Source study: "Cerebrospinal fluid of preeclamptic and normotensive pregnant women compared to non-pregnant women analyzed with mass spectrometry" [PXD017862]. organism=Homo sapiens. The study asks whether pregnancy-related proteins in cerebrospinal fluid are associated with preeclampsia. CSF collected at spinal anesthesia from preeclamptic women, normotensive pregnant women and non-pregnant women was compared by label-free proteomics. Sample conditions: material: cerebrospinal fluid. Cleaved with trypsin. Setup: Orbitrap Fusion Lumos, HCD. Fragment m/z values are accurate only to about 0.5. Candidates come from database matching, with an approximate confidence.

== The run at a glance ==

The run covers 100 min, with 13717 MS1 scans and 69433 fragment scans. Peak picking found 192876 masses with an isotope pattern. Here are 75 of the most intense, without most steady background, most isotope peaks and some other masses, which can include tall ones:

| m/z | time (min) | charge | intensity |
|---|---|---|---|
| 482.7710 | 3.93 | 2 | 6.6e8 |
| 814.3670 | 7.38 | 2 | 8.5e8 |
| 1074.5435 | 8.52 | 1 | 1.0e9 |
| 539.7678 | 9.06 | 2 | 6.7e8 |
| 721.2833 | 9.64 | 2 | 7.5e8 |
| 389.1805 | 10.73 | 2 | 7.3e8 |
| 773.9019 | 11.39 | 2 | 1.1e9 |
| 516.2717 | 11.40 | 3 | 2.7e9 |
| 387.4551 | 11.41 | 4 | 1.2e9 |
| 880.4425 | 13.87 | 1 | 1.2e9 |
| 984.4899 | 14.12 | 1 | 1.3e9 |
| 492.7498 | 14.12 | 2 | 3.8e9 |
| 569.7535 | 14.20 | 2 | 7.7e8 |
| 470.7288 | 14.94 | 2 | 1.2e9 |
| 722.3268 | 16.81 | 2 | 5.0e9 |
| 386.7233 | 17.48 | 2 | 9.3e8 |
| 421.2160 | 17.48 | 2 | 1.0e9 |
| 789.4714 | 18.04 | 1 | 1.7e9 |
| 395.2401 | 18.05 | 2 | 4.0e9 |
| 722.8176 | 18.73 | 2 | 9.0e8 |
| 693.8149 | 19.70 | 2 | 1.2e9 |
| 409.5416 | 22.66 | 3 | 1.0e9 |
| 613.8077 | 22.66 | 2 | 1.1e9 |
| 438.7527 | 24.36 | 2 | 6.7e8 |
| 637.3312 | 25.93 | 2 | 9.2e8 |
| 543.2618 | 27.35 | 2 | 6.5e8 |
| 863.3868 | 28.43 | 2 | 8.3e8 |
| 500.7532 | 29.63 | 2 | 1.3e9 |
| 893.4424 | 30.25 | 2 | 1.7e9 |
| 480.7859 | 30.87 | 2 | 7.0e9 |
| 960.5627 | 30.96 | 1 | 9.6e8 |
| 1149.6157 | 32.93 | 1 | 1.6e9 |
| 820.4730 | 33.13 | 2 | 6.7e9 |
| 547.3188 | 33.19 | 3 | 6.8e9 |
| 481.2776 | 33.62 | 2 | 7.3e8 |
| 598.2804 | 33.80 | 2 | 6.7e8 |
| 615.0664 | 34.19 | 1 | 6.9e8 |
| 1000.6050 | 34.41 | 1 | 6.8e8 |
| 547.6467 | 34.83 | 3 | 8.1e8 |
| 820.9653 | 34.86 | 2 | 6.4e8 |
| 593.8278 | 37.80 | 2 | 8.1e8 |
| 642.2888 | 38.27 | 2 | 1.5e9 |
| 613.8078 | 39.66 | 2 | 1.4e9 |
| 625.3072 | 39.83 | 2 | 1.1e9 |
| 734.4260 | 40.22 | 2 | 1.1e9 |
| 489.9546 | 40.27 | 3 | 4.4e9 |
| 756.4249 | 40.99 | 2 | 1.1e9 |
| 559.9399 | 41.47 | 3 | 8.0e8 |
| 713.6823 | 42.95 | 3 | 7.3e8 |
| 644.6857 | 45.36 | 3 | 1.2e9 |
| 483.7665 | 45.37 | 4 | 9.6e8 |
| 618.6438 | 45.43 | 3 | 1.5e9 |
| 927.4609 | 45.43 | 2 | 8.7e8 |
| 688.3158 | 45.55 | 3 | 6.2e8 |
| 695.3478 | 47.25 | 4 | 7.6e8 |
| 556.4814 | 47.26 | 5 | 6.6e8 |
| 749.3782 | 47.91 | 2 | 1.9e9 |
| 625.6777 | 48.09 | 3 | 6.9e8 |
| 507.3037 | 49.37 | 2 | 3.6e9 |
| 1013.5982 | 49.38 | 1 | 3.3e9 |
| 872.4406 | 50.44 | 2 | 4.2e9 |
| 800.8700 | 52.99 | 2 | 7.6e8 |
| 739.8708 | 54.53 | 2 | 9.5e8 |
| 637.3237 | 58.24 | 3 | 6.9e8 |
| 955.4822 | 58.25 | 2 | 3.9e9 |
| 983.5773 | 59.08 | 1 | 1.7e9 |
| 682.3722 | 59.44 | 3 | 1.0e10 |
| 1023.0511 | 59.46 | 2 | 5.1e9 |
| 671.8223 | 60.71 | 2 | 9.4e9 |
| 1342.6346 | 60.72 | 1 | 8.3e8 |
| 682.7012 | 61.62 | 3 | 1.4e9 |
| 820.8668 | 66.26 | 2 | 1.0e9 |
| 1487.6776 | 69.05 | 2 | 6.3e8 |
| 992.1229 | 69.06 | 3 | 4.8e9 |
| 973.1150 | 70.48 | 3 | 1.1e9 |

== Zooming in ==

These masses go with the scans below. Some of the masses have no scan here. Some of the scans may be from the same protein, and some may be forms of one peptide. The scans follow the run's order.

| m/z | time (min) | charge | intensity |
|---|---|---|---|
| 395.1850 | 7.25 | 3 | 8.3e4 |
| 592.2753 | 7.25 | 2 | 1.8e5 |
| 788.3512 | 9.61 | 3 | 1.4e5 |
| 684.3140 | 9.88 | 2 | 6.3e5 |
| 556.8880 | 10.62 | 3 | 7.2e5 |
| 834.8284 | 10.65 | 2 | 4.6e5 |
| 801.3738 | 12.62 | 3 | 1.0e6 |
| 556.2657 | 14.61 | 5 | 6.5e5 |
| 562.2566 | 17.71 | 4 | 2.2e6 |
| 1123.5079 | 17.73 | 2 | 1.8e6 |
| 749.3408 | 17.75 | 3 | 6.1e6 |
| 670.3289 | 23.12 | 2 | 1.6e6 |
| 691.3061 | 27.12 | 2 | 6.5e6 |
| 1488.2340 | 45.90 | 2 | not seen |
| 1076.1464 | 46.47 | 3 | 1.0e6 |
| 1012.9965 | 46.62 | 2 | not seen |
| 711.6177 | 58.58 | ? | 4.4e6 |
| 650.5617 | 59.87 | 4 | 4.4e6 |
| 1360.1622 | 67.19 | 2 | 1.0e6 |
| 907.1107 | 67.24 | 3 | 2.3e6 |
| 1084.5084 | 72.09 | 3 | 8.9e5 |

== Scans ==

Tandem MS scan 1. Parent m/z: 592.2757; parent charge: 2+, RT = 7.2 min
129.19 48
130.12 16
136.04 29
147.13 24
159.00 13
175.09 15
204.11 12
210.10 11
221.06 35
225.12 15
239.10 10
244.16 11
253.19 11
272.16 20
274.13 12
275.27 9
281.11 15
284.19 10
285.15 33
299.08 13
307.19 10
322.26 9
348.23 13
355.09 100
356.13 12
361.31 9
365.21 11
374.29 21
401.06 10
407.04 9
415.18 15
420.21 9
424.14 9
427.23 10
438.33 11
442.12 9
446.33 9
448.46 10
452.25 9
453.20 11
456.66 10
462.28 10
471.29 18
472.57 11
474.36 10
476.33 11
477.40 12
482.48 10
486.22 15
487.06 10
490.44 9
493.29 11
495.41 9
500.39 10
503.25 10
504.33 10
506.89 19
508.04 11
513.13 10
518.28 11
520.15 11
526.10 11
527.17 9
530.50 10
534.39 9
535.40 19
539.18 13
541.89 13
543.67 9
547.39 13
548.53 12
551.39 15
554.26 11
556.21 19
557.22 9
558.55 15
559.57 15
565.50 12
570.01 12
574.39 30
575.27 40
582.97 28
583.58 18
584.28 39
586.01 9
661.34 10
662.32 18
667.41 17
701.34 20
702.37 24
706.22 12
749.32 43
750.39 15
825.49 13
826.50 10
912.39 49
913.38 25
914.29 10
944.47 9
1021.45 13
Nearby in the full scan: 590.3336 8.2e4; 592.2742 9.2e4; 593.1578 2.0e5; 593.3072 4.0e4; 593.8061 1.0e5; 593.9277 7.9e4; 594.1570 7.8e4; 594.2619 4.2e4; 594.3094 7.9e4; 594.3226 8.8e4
Peak identities: 147.13 y1 | 284.19 y2 | 474.36 y4 | 575.27 y5 | 662.32 y6 | 749.32 y7 | 912.39 y8 | 159.00 b2 | 272.16 b3 | 129.19 y1-H2O | 244.16 a3 | 136.04 Y immonium | 750.39 y7 M+1 | 913.38 y8 M+1
Match: TGIYSSTSCHK, almost certain, 99%

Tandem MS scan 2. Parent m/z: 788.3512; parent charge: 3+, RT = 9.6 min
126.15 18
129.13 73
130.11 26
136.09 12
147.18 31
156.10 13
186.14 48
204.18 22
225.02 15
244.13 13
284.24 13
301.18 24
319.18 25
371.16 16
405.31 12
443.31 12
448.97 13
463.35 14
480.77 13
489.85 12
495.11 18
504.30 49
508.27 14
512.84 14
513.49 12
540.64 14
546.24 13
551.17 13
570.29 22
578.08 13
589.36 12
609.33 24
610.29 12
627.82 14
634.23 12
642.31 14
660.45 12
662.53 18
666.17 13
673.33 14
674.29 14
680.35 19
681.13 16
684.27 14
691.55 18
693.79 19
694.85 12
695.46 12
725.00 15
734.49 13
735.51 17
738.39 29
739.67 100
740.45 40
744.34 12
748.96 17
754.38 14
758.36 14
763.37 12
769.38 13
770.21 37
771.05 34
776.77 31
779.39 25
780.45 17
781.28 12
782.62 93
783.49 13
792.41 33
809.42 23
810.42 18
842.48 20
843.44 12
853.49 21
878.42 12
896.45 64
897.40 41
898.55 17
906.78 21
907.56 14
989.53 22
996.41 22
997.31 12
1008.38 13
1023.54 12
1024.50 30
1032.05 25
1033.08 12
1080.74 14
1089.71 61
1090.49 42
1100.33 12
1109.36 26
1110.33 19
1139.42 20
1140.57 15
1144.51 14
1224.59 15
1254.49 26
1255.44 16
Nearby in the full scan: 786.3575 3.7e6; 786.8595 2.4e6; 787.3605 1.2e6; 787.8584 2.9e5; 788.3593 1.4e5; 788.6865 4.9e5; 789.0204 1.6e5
Peak identities: 147.18 y1 | 284.24 y2 | 508.27 y4 | 609.33 y5 | 738.39 y6 | 809.42 y7 | 896.45 y8 | 1024.50 y9 | 570.29 y10^2 | 1254.49 y11 | 627.82 y11^2 | 684.27 y12^2 | 842.48 y15^2 | 1089.71 y19^2 | 186.14 b2 | 301.18 b3 | 551.17 b5 | 680.35 b6 | 996.41 b9 | 1224.59 b11 | 734.49 b13^2 | 129.13 y1-H2O | 763.37 b7-H2O | 371.16 y3 or b4-NH3 | 782.62 parent-H2O^3 | 136.09 Y immonium | 610.29 y5 M+1 | 897.40 y8 M+1 | 997.31 b9 M+1 | 1255.44 y11 M+1
Match: GKDSYETSQLDDQSAETHSHK, almost certain, 99%

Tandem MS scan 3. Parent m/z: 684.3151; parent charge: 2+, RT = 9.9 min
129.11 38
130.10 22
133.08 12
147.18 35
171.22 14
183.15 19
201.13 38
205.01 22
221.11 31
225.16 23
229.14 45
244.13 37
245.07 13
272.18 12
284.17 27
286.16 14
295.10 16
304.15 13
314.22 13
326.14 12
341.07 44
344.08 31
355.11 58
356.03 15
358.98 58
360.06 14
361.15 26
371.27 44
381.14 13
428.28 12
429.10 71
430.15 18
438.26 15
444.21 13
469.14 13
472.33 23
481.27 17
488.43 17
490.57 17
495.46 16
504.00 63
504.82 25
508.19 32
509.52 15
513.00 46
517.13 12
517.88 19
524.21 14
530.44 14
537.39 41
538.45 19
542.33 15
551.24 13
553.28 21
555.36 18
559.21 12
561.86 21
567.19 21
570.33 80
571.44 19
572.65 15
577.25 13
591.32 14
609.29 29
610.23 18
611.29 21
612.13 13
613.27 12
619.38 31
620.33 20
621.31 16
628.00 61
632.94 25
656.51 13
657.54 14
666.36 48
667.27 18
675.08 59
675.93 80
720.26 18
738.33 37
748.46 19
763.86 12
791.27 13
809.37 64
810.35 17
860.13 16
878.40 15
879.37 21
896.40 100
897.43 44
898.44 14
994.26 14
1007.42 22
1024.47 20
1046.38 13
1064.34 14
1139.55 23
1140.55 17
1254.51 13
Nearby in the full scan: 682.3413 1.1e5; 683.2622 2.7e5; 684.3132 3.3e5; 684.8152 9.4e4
Compared with scan 2, the neutral mass is about 995.42 Da lighter. Recurring here: that scan's y5, y6, y7, y8, y9, y10^2, y11 and y11^2. Shifted by that mass: that scan's b11 to 229.14 (b2 here).
Peak identities: 147.18 y1 | 284.17 y2 | 371.27 y3 | 508.19 y4 | 609.29 y5 | 738.33 y6 | 809.37 y7 | 896.40 y8 | 1024.47 y9 | 513.00 y9^2 | 1139.55 y10 | 570.33 y10^2 | 1254.51 y11 | 628.00 y11^2 | 229.14 b2 | 344.08 b3 | 472.33 b4 | 559.21 b5 | 129.11 y1-H2O | 591.32 y5-H2O | 878.40 y8-H2O | 879.37 y8-NH3 | 1007.42 y9-NH3 | 326.14 b3-H2O | 201.13 a2 | 444.21 a4 | 675.08 parent-H2O^2 | 810.35 y7 M+1 | 897.43 y8 M+1 | 1140.55 y10 M+1
Match: LDDQSAETHSHK, almost certain, 99%

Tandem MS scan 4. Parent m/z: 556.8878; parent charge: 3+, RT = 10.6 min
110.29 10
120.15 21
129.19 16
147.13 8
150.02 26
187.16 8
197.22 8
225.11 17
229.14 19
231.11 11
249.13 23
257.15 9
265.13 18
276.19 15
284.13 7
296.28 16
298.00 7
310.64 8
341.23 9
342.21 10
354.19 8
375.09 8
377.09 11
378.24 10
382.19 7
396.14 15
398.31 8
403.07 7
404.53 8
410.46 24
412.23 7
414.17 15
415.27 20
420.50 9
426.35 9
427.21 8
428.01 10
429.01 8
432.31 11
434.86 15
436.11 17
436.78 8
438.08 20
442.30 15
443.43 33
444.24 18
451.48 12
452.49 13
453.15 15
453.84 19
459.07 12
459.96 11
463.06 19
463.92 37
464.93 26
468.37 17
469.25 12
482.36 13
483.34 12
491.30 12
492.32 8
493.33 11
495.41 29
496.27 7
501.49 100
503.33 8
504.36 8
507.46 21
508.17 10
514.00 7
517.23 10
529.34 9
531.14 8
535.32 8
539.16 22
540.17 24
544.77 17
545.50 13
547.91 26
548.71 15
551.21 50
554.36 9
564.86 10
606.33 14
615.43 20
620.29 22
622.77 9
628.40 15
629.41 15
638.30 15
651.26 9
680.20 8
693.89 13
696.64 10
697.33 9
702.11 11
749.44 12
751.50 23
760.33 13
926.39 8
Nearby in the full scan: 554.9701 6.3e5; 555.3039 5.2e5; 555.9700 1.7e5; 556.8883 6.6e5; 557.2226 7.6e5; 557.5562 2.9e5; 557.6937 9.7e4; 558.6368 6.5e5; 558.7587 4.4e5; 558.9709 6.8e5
Peak identities: 150.02 y1 | 265.13 y2 | 531.14 y4 | 628.40 y10^2 | 414.17 b3 | 760.33 b12^2 | 620.29 b5-H2O | 249.13 a2 | 501.49 b4 or b12-H2O^3 | 638.30 b5 or b10^2 | 551.21 parent-H2O^3 | 110.29 H immonium | 120.15 F immonium
Match: EFHSHEFHSHEDM, almost certain, 99%

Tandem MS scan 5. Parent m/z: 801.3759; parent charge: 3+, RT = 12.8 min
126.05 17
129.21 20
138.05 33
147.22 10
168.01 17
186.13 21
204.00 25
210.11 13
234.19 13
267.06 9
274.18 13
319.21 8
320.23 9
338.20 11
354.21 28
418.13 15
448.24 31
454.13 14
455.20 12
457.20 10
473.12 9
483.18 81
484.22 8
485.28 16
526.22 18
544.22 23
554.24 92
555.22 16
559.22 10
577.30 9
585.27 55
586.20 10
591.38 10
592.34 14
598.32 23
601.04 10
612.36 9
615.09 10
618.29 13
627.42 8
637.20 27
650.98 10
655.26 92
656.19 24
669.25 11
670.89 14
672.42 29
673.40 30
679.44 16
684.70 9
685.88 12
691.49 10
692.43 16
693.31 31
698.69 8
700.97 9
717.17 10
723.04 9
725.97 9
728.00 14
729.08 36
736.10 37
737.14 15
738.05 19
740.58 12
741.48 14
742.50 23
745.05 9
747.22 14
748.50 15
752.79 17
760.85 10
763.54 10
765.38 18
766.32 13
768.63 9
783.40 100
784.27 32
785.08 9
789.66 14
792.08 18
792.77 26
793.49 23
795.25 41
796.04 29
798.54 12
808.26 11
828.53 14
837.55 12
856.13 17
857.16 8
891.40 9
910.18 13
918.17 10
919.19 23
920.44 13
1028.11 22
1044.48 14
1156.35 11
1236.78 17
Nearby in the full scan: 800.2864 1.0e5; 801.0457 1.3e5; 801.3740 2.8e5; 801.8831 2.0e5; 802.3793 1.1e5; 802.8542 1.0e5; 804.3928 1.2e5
Peak identities: 147.22 y1 | 234.19 y2 | 691.49 y6 | 679.44 y12^2 | 585.27 b5 | 1044.48 b9 | 591.38 b10^2 | 692.43 b12^2 | 798.54 b14^2 | 856.13 b15^2 | 1028.11 b18^2 | 338.20 b3-H2O | 783.40 b7-H2O | 129.21 a1 or y1-H2O | 795.25 parent-H2O^3 | 586.20 b5 M+1 | 784.27 b7-H2O M+1
Match: RKANDESNEHSDVIDSQELSK via the M+1 peak, about even, 40%

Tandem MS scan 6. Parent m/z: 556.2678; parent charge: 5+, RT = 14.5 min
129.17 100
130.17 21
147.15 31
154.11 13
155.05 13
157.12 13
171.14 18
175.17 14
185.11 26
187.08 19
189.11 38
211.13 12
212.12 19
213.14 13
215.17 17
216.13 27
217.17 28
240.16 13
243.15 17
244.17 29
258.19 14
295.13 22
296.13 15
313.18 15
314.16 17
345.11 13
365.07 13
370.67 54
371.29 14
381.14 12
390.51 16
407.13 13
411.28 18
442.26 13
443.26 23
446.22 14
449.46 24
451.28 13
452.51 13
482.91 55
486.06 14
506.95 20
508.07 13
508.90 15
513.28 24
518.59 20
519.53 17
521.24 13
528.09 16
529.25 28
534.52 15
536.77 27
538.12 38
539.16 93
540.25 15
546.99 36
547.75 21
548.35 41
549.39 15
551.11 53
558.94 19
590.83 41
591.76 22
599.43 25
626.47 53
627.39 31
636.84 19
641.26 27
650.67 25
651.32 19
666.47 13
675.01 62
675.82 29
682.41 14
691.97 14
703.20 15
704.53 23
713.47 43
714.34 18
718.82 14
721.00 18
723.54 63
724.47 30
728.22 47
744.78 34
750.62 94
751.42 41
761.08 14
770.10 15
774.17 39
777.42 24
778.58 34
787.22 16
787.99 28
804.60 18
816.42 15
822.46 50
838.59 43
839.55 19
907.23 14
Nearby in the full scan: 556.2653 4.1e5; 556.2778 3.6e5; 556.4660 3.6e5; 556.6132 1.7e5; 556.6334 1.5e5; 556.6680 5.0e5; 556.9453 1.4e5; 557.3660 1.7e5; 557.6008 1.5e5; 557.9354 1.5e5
Peak identities: 175.17 y1 | 590.83 y10^2 | 626.47 y11^2 | 675.01 y12^2 | 723.54 y13^2 | 774.17 y14^2 | 838.59 y15^2 | 907.23 y16^2 | 750.62 y20^3 | 822.46 y22^3 | 216.13 b2 | 313.18 b3 | 295.13 b3-H2O | 482.91 b9^2 or y13^3
Match: SQPSQPSDHHETPPAAPDRNPQNIR via the M+1 peak, highly likely, 90%

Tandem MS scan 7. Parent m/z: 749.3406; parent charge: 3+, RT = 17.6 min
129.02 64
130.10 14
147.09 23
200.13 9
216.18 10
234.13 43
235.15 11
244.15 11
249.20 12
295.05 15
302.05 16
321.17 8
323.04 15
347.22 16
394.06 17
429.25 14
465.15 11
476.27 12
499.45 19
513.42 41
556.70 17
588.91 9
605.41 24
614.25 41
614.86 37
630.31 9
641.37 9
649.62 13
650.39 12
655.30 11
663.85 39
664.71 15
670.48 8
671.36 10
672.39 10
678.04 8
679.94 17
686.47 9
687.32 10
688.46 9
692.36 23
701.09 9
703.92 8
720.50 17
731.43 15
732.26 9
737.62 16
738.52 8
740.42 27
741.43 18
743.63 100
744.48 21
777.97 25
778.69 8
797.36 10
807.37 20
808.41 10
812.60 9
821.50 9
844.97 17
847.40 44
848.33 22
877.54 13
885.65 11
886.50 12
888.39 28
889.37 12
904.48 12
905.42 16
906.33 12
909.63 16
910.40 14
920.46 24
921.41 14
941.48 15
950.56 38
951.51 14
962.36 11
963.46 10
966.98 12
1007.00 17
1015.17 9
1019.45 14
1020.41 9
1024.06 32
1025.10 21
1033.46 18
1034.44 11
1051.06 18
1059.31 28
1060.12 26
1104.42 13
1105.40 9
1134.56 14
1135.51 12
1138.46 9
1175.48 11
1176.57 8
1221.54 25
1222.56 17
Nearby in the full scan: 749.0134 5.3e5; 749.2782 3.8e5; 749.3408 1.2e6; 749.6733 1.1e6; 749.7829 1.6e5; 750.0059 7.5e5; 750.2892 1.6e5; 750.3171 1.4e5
Peak identities: 147.09 y1 | 234.13 y2 | 347.22 y3 | 476.27 y4 | 692.36 y6 | 807.37 y7 | 920.46 y8 | 1019.45 y9 | 1134.56 y10 | 1221.54 y11 | 679.94 y12^2 | 844.97 y15^2 | 909.63 y16^2 | 966.98 y17^2 | 1024.06 y18^2 | 200.13 b2 | 429.25 b4 | 888.39 b8 | 513.42 b9^2 | 556.70 b10^2 | 614.25 b11^2 | 663.85 b12^2 | 720.50 b13^2 | 777.97 b14^2 | 821.50 b15^2 | 950.56 b17^2 | 1007.00 b18^2 | 129.02 y1-H2O | 216.18 y2-H2O | 605.41 y5 or b11-H2O^2 | 743.63 parent-H2O^3 | 808.41 y7 M+1 | 889.37 b8 M+1 | 921.41 y8 M+1 | 1020.41 y9 M+1 | 1135.51 y10 M+1 | 1222.56 y11 M+1
Match: KANDESNEHSDVIDSQ(deam)ELSK, almost certain, 99%

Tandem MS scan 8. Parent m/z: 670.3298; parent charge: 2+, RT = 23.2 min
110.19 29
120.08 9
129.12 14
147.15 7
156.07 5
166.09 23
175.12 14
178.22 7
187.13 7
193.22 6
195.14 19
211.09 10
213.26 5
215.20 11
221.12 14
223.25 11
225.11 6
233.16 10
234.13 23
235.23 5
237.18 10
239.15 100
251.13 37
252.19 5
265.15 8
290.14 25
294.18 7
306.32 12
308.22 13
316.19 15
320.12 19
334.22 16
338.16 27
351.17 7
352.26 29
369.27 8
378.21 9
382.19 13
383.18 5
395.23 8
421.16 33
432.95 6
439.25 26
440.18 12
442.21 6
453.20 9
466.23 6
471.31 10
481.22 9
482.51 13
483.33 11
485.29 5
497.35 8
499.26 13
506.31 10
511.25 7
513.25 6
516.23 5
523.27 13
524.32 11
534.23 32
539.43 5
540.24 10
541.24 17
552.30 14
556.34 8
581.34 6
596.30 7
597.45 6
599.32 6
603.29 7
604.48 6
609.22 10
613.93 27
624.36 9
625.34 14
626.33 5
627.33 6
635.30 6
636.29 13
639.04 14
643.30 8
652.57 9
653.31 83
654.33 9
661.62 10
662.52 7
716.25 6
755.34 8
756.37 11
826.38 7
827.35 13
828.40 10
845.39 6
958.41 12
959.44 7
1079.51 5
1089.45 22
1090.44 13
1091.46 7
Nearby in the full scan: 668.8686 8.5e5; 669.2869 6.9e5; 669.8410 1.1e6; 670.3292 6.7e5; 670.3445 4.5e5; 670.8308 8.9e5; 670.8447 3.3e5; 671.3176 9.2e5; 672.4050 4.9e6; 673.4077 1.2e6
Peak identities: 147.15 y1 | 234.13 y2 | 466.23 y4 | 603.29 y5 | 716.25 y6 | 845.39 y7 | 958.41 y8 | 1089.45 y9 | 613.93 y10^2 | 251.13 b2 | 382.19 b3 | 624.36 b5 | 129.12 y1-H2O | 827.35 y7-H2O | 233.16 b2-H2O | 223.25 a2 | 596.30 a5 | 661.62 parent-H2O^2 | 110.19 H immonium | 1090.44 y9 M+1
Match: LHMLELHCESK, almost certain, 99%

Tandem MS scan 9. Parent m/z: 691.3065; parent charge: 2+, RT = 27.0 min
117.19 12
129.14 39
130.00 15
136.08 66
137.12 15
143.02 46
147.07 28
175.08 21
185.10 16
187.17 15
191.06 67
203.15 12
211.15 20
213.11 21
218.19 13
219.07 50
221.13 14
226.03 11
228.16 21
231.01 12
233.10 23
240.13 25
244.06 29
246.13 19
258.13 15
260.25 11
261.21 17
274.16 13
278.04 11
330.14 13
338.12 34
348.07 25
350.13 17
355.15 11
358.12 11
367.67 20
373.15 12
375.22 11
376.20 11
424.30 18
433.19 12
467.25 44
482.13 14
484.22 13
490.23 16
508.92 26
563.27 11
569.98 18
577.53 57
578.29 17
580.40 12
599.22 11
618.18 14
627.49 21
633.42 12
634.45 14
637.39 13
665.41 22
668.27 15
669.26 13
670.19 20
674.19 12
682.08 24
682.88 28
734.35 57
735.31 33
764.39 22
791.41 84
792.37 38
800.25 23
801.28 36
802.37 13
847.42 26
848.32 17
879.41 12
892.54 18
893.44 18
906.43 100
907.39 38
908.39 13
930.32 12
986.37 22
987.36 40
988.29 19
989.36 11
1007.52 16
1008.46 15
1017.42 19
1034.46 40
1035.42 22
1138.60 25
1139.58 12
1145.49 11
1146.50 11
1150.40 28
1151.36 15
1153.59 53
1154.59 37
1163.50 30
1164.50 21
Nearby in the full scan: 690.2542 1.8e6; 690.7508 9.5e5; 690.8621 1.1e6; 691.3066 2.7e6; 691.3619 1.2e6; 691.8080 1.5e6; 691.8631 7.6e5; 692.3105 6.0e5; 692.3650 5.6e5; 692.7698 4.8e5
Peak identities: 175.08 y1 | 338.12 y2 | 467.25 y3 | 580.40 y4 | 637.39 y5 | 734.35 y6 | 367.67 y6^2 | 791.41 y7 | 906.43 y8 | 1034.46 y9 | 1163.50 y10 | 219.07 b2 | 348.07 b3 | 1017.42 y9-NH3 | 1145.49 y10-H2O | 330.14 b3-H2O | 191.06 a2 | 563.27 y4-NH3 or a5 | 136.08 Y immonium | 735.31 y6 M+1 | 792.37 y7 M+1 | 907.39 y8 M+1 | 1035.42 y9 M+1 | 1164.50 y10 M+1
Match: SMEQN(deam)GPGLEYR, highly likely, 90%

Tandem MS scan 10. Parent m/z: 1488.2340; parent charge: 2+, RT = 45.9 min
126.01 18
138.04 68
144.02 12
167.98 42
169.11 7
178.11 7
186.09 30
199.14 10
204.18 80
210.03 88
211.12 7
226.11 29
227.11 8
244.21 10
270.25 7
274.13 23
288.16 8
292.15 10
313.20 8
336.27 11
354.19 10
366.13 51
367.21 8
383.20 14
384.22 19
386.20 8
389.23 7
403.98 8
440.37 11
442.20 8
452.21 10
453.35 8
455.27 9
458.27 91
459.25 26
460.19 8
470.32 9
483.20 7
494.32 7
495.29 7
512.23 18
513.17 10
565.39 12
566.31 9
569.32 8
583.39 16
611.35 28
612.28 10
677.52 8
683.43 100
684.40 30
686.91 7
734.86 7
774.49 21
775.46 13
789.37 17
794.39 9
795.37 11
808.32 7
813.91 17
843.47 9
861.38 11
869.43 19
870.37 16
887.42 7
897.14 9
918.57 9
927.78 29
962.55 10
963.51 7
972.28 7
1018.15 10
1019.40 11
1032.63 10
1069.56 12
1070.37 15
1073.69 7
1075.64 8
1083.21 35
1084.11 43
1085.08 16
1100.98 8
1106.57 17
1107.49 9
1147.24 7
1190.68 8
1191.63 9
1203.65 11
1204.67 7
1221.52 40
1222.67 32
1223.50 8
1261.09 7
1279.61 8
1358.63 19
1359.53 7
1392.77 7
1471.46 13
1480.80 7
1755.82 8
Peak identities: 458.27 y4 | 683.43 y6 | 869.43 y8 | 1069.56 y10 | 1358.63 y12 | 226.11 b2 | 354.19 b3 | 512.23 b5 | 611.35 b6 | 774.49 b7 | 861.38 b8 | 962.55 b9 | 1019.40 b10 | 1106.57 b11 | 1221.52 b12 | 1147.24 b22^2 | 440.37 y4-H2O | 569.32 y5-NH3 | 794.39 y7-H2O | 795.37 y7-NH3 | 336.27 b3-H2O | 494.32 b5-H2O | 495.29 b5-NH3 | 843.47 b8-H2O | 1203.65 b12-H2O | 583.39 a6 | 459.25 y4 M+1 | 612.28 b6 M+1 | 684.40 y6 M+1 | 775.46 b7 M+1 | 963.51 b9 M+1 | 1107.49 b11 M+1 | 1222.67 b12 M+1 | 1359.53 y12 M+1
Match: KPQSAVYSTGSN(deam)GILLC(cam)EAEGEPQPTIK, highly likely, 95%

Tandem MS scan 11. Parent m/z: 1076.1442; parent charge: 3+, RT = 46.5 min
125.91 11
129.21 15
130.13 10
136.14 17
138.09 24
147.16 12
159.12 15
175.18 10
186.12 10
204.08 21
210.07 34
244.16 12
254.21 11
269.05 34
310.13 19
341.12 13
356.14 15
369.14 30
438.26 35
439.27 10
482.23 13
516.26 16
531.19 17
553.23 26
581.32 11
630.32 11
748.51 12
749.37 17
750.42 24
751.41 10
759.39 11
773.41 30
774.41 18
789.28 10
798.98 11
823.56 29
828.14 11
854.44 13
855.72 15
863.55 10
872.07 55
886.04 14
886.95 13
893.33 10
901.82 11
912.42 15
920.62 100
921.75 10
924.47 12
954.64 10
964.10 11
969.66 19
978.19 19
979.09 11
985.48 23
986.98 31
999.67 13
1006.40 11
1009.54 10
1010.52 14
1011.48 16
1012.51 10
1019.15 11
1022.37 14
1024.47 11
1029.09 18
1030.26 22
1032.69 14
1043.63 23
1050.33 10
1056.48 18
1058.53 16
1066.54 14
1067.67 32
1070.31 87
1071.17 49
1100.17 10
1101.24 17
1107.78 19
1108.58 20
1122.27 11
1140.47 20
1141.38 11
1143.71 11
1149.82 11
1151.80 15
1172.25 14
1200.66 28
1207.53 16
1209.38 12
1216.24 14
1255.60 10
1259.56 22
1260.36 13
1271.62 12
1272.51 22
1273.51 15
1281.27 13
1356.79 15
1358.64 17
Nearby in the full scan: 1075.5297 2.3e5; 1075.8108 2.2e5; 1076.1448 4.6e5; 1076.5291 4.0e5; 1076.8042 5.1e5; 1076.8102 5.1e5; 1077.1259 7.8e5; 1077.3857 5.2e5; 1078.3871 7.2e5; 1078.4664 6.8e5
Peak identities: 147.16 y1 | 310.13 y2 | 438.26 y4 | 553.23 y5 | 924.47 y8 | 1011.48 y9 | 1140.47 y10 | 798.98 y14^2 | 254.21 b2 | 369.14 b3 | 482.23 b4 | 773.41 b6 | 985.48 b8 | 1056.48 b9 | 1272.51 b11 | 978.19 b17^2 | 1043.63 b18^2 | 1216.24 b21^2 | 341.12 a3 | 1271.62 y11 or b22-H2O^2 | 136.14 Y immonium | 439.27 y4 M+1 | 774.41 b6 M+1 | 1012.51 y9 M+1 | 1141.38 y10 M+1 | 1273.51 b11 M+1
Match: RPDIQYPDATDEDITSHMESEELN(deam)GAYK via the M+1 peak, highly likely, 90%

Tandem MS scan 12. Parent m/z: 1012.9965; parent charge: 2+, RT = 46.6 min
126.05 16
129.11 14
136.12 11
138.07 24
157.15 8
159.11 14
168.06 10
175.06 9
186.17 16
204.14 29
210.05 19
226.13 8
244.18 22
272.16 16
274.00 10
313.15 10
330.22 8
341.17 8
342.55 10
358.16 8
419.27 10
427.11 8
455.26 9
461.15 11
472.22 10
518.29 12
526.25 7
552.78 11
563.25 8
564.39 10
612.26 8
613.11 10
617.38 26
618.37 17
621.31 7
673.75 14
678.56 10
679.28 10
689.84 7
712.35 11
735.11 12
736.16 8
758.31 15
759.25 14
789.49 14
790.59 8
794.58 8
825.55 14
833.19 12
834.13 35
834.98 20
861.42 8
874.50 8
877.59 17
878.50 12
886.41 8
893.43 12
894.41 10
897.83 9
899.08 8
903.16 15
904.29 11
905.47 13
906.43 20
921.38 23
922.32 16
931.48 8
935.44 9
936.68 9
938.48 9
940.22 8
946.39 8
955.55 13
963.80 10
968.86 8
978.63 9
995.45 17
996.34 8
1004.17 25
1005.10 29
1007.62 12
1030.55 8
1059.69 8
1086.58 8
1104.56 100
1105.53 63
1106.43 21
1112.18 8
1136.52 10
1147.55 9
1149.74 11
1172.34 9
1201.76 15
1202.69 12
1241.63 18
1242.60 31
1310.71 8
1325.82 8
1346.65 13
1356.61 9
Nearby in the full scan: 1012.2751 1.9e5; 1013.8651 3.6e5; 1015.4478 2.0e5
Peak identities: 175.06 y1 | 272.16 y2 | 419.27 y3 | 518.29 y4 | 617.38 y5 | 789.49 y7 | 1007.62 y9 | 1104.56 y10 | 552.78 y10^2 | 1241.63 y11 | 621.31 y11^2 | 1356.61 y12 | 834.13 y15^2 | 906.43 y17^2 | 358.16 b4 | 455.26 b5 | 921.38 b9 | 1086.58 y10-H2O | 341.17 b4-NH3 | 1147.55 b11-H2O | 186.17 a2 | 330.22 a4 | 526.25 a6 | 893.43 a9 | 1004.17 parent-H2O^2 | 790.59 y7 M+1 | 922.32 b9 M+1 | 1105.53 y10 M+1
Match: VNGSPVDN(deam)HPFAGDVVFPR, highly likely, 90% or VN(deam)GSPVDNHPFAGDVVFPR, less likely, 10%
Same sequence; the site is what is uncertain.

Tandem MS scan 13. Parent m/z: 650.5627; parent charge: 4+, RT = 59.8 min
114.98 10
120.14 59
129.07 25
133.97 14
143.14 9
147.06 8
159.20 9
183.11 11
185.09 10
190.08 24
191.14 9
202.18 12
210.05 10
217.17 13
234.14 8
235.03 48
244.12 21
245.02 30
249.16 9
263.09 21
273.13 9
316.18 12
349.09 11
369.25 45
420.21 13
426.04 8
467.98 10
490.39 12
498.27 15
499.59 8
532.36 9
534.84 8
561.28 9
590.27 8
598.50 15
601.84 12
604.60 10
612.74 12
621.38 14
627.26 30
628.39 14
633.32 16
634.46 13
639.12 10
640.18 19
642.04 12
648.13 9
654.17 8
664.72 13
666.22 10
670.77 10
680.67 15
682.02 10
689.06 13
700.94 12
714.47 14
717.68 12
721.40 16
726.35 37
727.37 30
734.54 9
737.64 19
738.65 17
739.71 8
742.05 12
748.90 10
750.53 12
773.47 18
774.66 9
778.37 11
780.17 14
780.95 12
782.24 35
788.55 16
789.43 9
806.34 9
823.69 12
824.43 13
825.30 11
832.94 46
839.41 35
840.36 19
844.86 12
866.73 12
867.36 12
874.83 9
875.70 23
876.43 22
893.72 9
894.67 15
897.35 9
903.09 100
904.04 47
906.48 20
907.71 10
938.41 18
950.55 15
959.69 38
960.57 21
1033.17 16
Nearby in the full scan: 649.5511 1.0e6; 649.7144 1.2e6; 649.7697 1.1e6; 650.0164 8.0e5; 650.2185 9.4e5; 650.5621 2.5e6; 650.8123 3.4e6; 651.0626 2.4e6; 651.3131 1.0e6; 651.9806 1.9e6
Peak identities: 369.25 y3 | 498.27 y4 | 627.26 y5 | 726.35 y6 | 839.41 y7 | 938.41 y8 | 788.55 y13^2 | 903.09 y16^2 | 959.69 y17^2 | 1033.17 y18^2 | 420.21 b4 or y7^2 | 120.14 F immonium | 628.39 y5 M+1 | 840.36 y7 M+1
Match: C(cam)TASN(deam)FLGTATHDFHVIVEEPPR, more likely than not, 80%

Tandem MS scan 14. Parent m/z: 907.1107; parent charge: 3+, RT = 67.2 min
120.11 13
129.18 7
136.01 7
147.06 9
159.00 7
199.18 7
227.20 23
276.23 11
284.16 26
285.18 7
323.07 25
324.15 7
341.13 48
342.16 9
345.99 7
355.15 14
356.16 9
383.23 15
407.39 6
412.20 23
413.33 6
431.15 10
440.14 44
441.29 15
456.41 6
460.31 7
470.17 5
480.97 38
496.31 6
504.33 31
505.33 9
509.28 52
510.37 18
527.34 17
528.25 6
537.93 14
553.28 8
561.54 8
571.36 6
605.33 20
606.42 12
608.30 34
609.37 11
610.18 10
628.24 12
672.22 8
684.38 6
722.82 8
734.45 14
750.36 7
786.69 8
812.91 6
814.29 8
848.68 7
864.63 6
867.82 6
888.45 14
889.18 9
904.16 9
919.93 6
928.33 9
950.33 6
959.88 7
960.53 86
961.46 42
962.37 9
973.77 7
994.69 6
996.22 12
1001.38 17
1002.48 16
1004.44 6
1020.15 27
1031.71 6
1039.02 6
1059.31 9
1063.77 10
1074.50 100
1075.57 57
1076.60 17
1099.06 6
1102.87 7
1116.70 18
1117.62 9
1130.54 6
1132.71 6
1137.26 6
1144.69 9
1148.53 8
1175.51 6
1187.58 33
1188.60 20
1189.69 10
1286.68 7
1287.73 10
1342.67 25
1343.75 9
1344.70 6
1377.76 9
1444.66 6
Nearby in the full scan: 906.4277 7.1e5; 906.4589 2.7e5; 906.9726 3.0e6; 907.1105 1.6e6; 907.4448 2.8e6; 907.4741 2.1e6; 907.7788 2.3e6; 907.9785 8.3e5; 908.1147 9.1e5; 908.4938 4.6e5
Peak identities: 147.06 y1 | 407.39 y3 | 605.33 y5 | 734.45 y6 | 960.53 y8 | 480.97 y8^2 | 1116.70 y10 | 1342.67 y12 | 722.82 y13^2 | 786.69 y14^2 | 412.20 b5 | 628.24 b7 | 888.45 b9 | 1001.38 b10 | 1148.53 b11 | 1377.76 b13 | 1130.54 b11-H2O | 919.93 b18-H2O^2 | 120.11 F immonium | 136.01 Y immonium | 413.33 b5 M+1 | 961.46 y8 M+1 | 1117.62 y10 M+1 | 1343.75 y12 M+1
Match: GAGPESEPYIFQTPEGVPEQ(deam)PTFLK, highly likely, 90%

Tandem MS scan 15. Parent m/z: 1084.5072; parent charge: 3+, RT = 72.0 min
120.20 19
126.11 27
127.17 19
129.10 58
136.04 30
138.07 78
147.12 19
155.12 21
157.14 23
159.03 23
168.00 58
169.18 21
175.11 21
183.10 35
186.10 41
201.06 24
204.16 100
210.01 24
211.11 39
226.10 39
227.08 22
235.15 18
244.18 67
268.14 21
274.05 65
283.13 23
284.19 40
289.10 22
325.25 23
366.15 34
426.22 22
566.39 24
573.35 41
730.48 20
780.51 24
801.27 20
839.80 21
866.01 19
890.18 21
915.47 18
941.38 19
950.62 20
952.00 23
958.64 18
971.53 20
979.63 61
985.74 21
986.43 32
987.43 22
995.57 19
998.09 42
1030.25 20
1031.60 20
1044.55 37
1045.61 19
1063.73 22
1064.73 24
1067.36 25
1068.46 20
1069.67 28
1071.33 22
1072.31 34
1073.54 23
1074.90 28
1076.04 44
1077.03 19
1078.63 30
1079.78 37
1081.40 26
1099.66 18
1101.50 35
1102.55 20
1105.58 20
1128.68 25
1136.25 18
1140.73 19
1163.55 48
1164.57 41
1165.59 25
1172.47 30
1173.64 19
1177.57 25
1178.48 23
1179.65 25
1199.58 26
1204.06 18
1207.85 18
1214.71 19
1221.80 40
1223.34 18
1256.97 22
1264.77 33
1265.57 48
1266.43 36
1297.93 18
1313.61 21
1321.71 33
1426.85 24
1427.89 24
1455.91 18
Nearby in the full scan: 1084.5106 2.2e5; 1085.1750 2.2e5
Peak identities: 175.11 y1 | 289.10 y2 | 426.22 y3 | 573.35 y4 | 1044.55 y8 | 1101.50 y9 | 730.48 y12^2 | 941.38 y15^2 | 998.09 y16^2 | 1221.80 y21^2 | 1321.71 y23^2 | 1426.85 y25^2 | 157.14 b2 | 244.18 b3 | 839.80 b17^2 | 1076.04 b21^2 | 1199.58 y10-NH3 | 226.10 b3-H2O | 325.25 b4-H2O | 129.10 a2 | 1078.63 parent-H2O^3 | 120.20 F immonium | 1045.61 y8 M+1 | 1102.55 y9 M+1
Match: GVSVGPILSSSASDIFC(cam)DNEN(deam)GPNFLFHNR, more likely than not, 75% or GVSVGPILSSSASDIFC(cam)DN(deam)ENGPNFLFHNR, less likely, 10% or GVSVGPILSSSASDIFC(cam)DNENGPN(deam)FLFHNR, less likely, 10%
Same sequence; the site is what is uncertain.

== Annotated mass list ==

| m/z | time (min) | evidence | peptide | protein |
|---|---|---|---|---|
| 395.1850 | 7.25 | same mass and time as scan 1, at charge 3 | TGIYSSTSCHK | CTSH |
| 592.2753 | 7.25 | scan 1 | TGIYSSTSCHK | CTSH |
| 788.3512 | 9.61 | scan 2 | GKDSYETSQLDDQSAETHSHK | SPP1 |
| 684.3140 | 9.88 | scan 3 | LDDQSAETHSHK | SPP1 |
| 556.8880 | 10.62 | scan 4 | EFHSHEFHSHEDM | SPP1 |
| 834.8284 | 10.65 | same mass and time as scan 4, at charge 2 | EFHSHEFHSHEDM | SPP1 |
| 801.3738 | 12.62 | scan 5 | RKANDESNEHSDVIDSQELSK via the M+1 peak (only a guess) | SPP1, if the peptide is right |
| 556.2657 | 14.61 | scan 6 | SQPSQPSDHHETPPAAPDRNPQNIR via the M+1 peak | CHL1 |
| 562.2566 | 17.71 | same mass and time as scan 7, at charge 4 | KANDESNEHSDVIDSQ(deam)ELSK | SPP1 |
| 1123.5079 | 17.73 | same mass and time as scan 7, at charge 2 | KANDESNEHSDVIDSQ(deam)ELSK | SPP1 |
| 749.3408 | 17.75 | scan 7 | KANDESNEHSDVIDSQ(deam)ELSK | SPP1 |
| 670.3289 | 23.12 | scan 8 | LHMLELHCESK | CHL1 |
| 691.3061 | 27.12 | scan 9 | SMEQN(deam)GPGLEYR | CHL1 |
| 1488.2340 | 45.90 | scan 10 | KPQSAVYSTGSN(deam)GILLC(cam)EAEGEPQPTIK | CHL1 |
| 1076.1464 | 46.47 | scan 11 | RPDIQYPDATDEDITSHMESEELN(deam)GAYK via the M+1 peak | SPP1 |
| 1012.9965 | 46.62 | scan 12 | VNGSPVDN(deam)HPFAGDVVFPR (site uncertain) | CHL1 |
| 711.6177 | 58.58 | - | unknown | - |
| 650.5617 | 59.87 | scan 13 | C(cam)TASN(deam)FLGTATHDFHVIVEEPPR (uncertain) | CHL1, if the peptide is right |
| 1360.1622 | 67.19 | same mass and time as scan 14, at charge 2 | GAGPESEPYIFQTPEGVPEQ(deam)PTFLK | CHL1 |
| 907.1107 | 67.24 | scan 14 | GAGPESEPYIFQTPEGVPEQ(deam)PTFLK | CHL1 |
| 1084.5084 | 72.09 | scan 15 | GVSVGPILSSSASDIFC(cam)DNEN(deam)GPNFLFHNR (site uncertain) | CRTAC1 |

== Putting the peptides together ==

- Scans 2, 3, 4, 7 and 11: 5 peptides of Osteopontin (SPP1, P10451). These scans cover residues 176-203, 221-241, 249-268 and 272-284 of its 314 residues. Scan 5 may belong here too.
- Scans 6, 8, 9, 10, 12 and 14: 6 peptides of Neural cell adhesion molecule L1-like protein (CHL1, O00533). These scans cover residues 336-363, 366-384, 529-539, 695-719, 737-748 and 899-923 of its 1208 residues. Scan 13 may belong here too.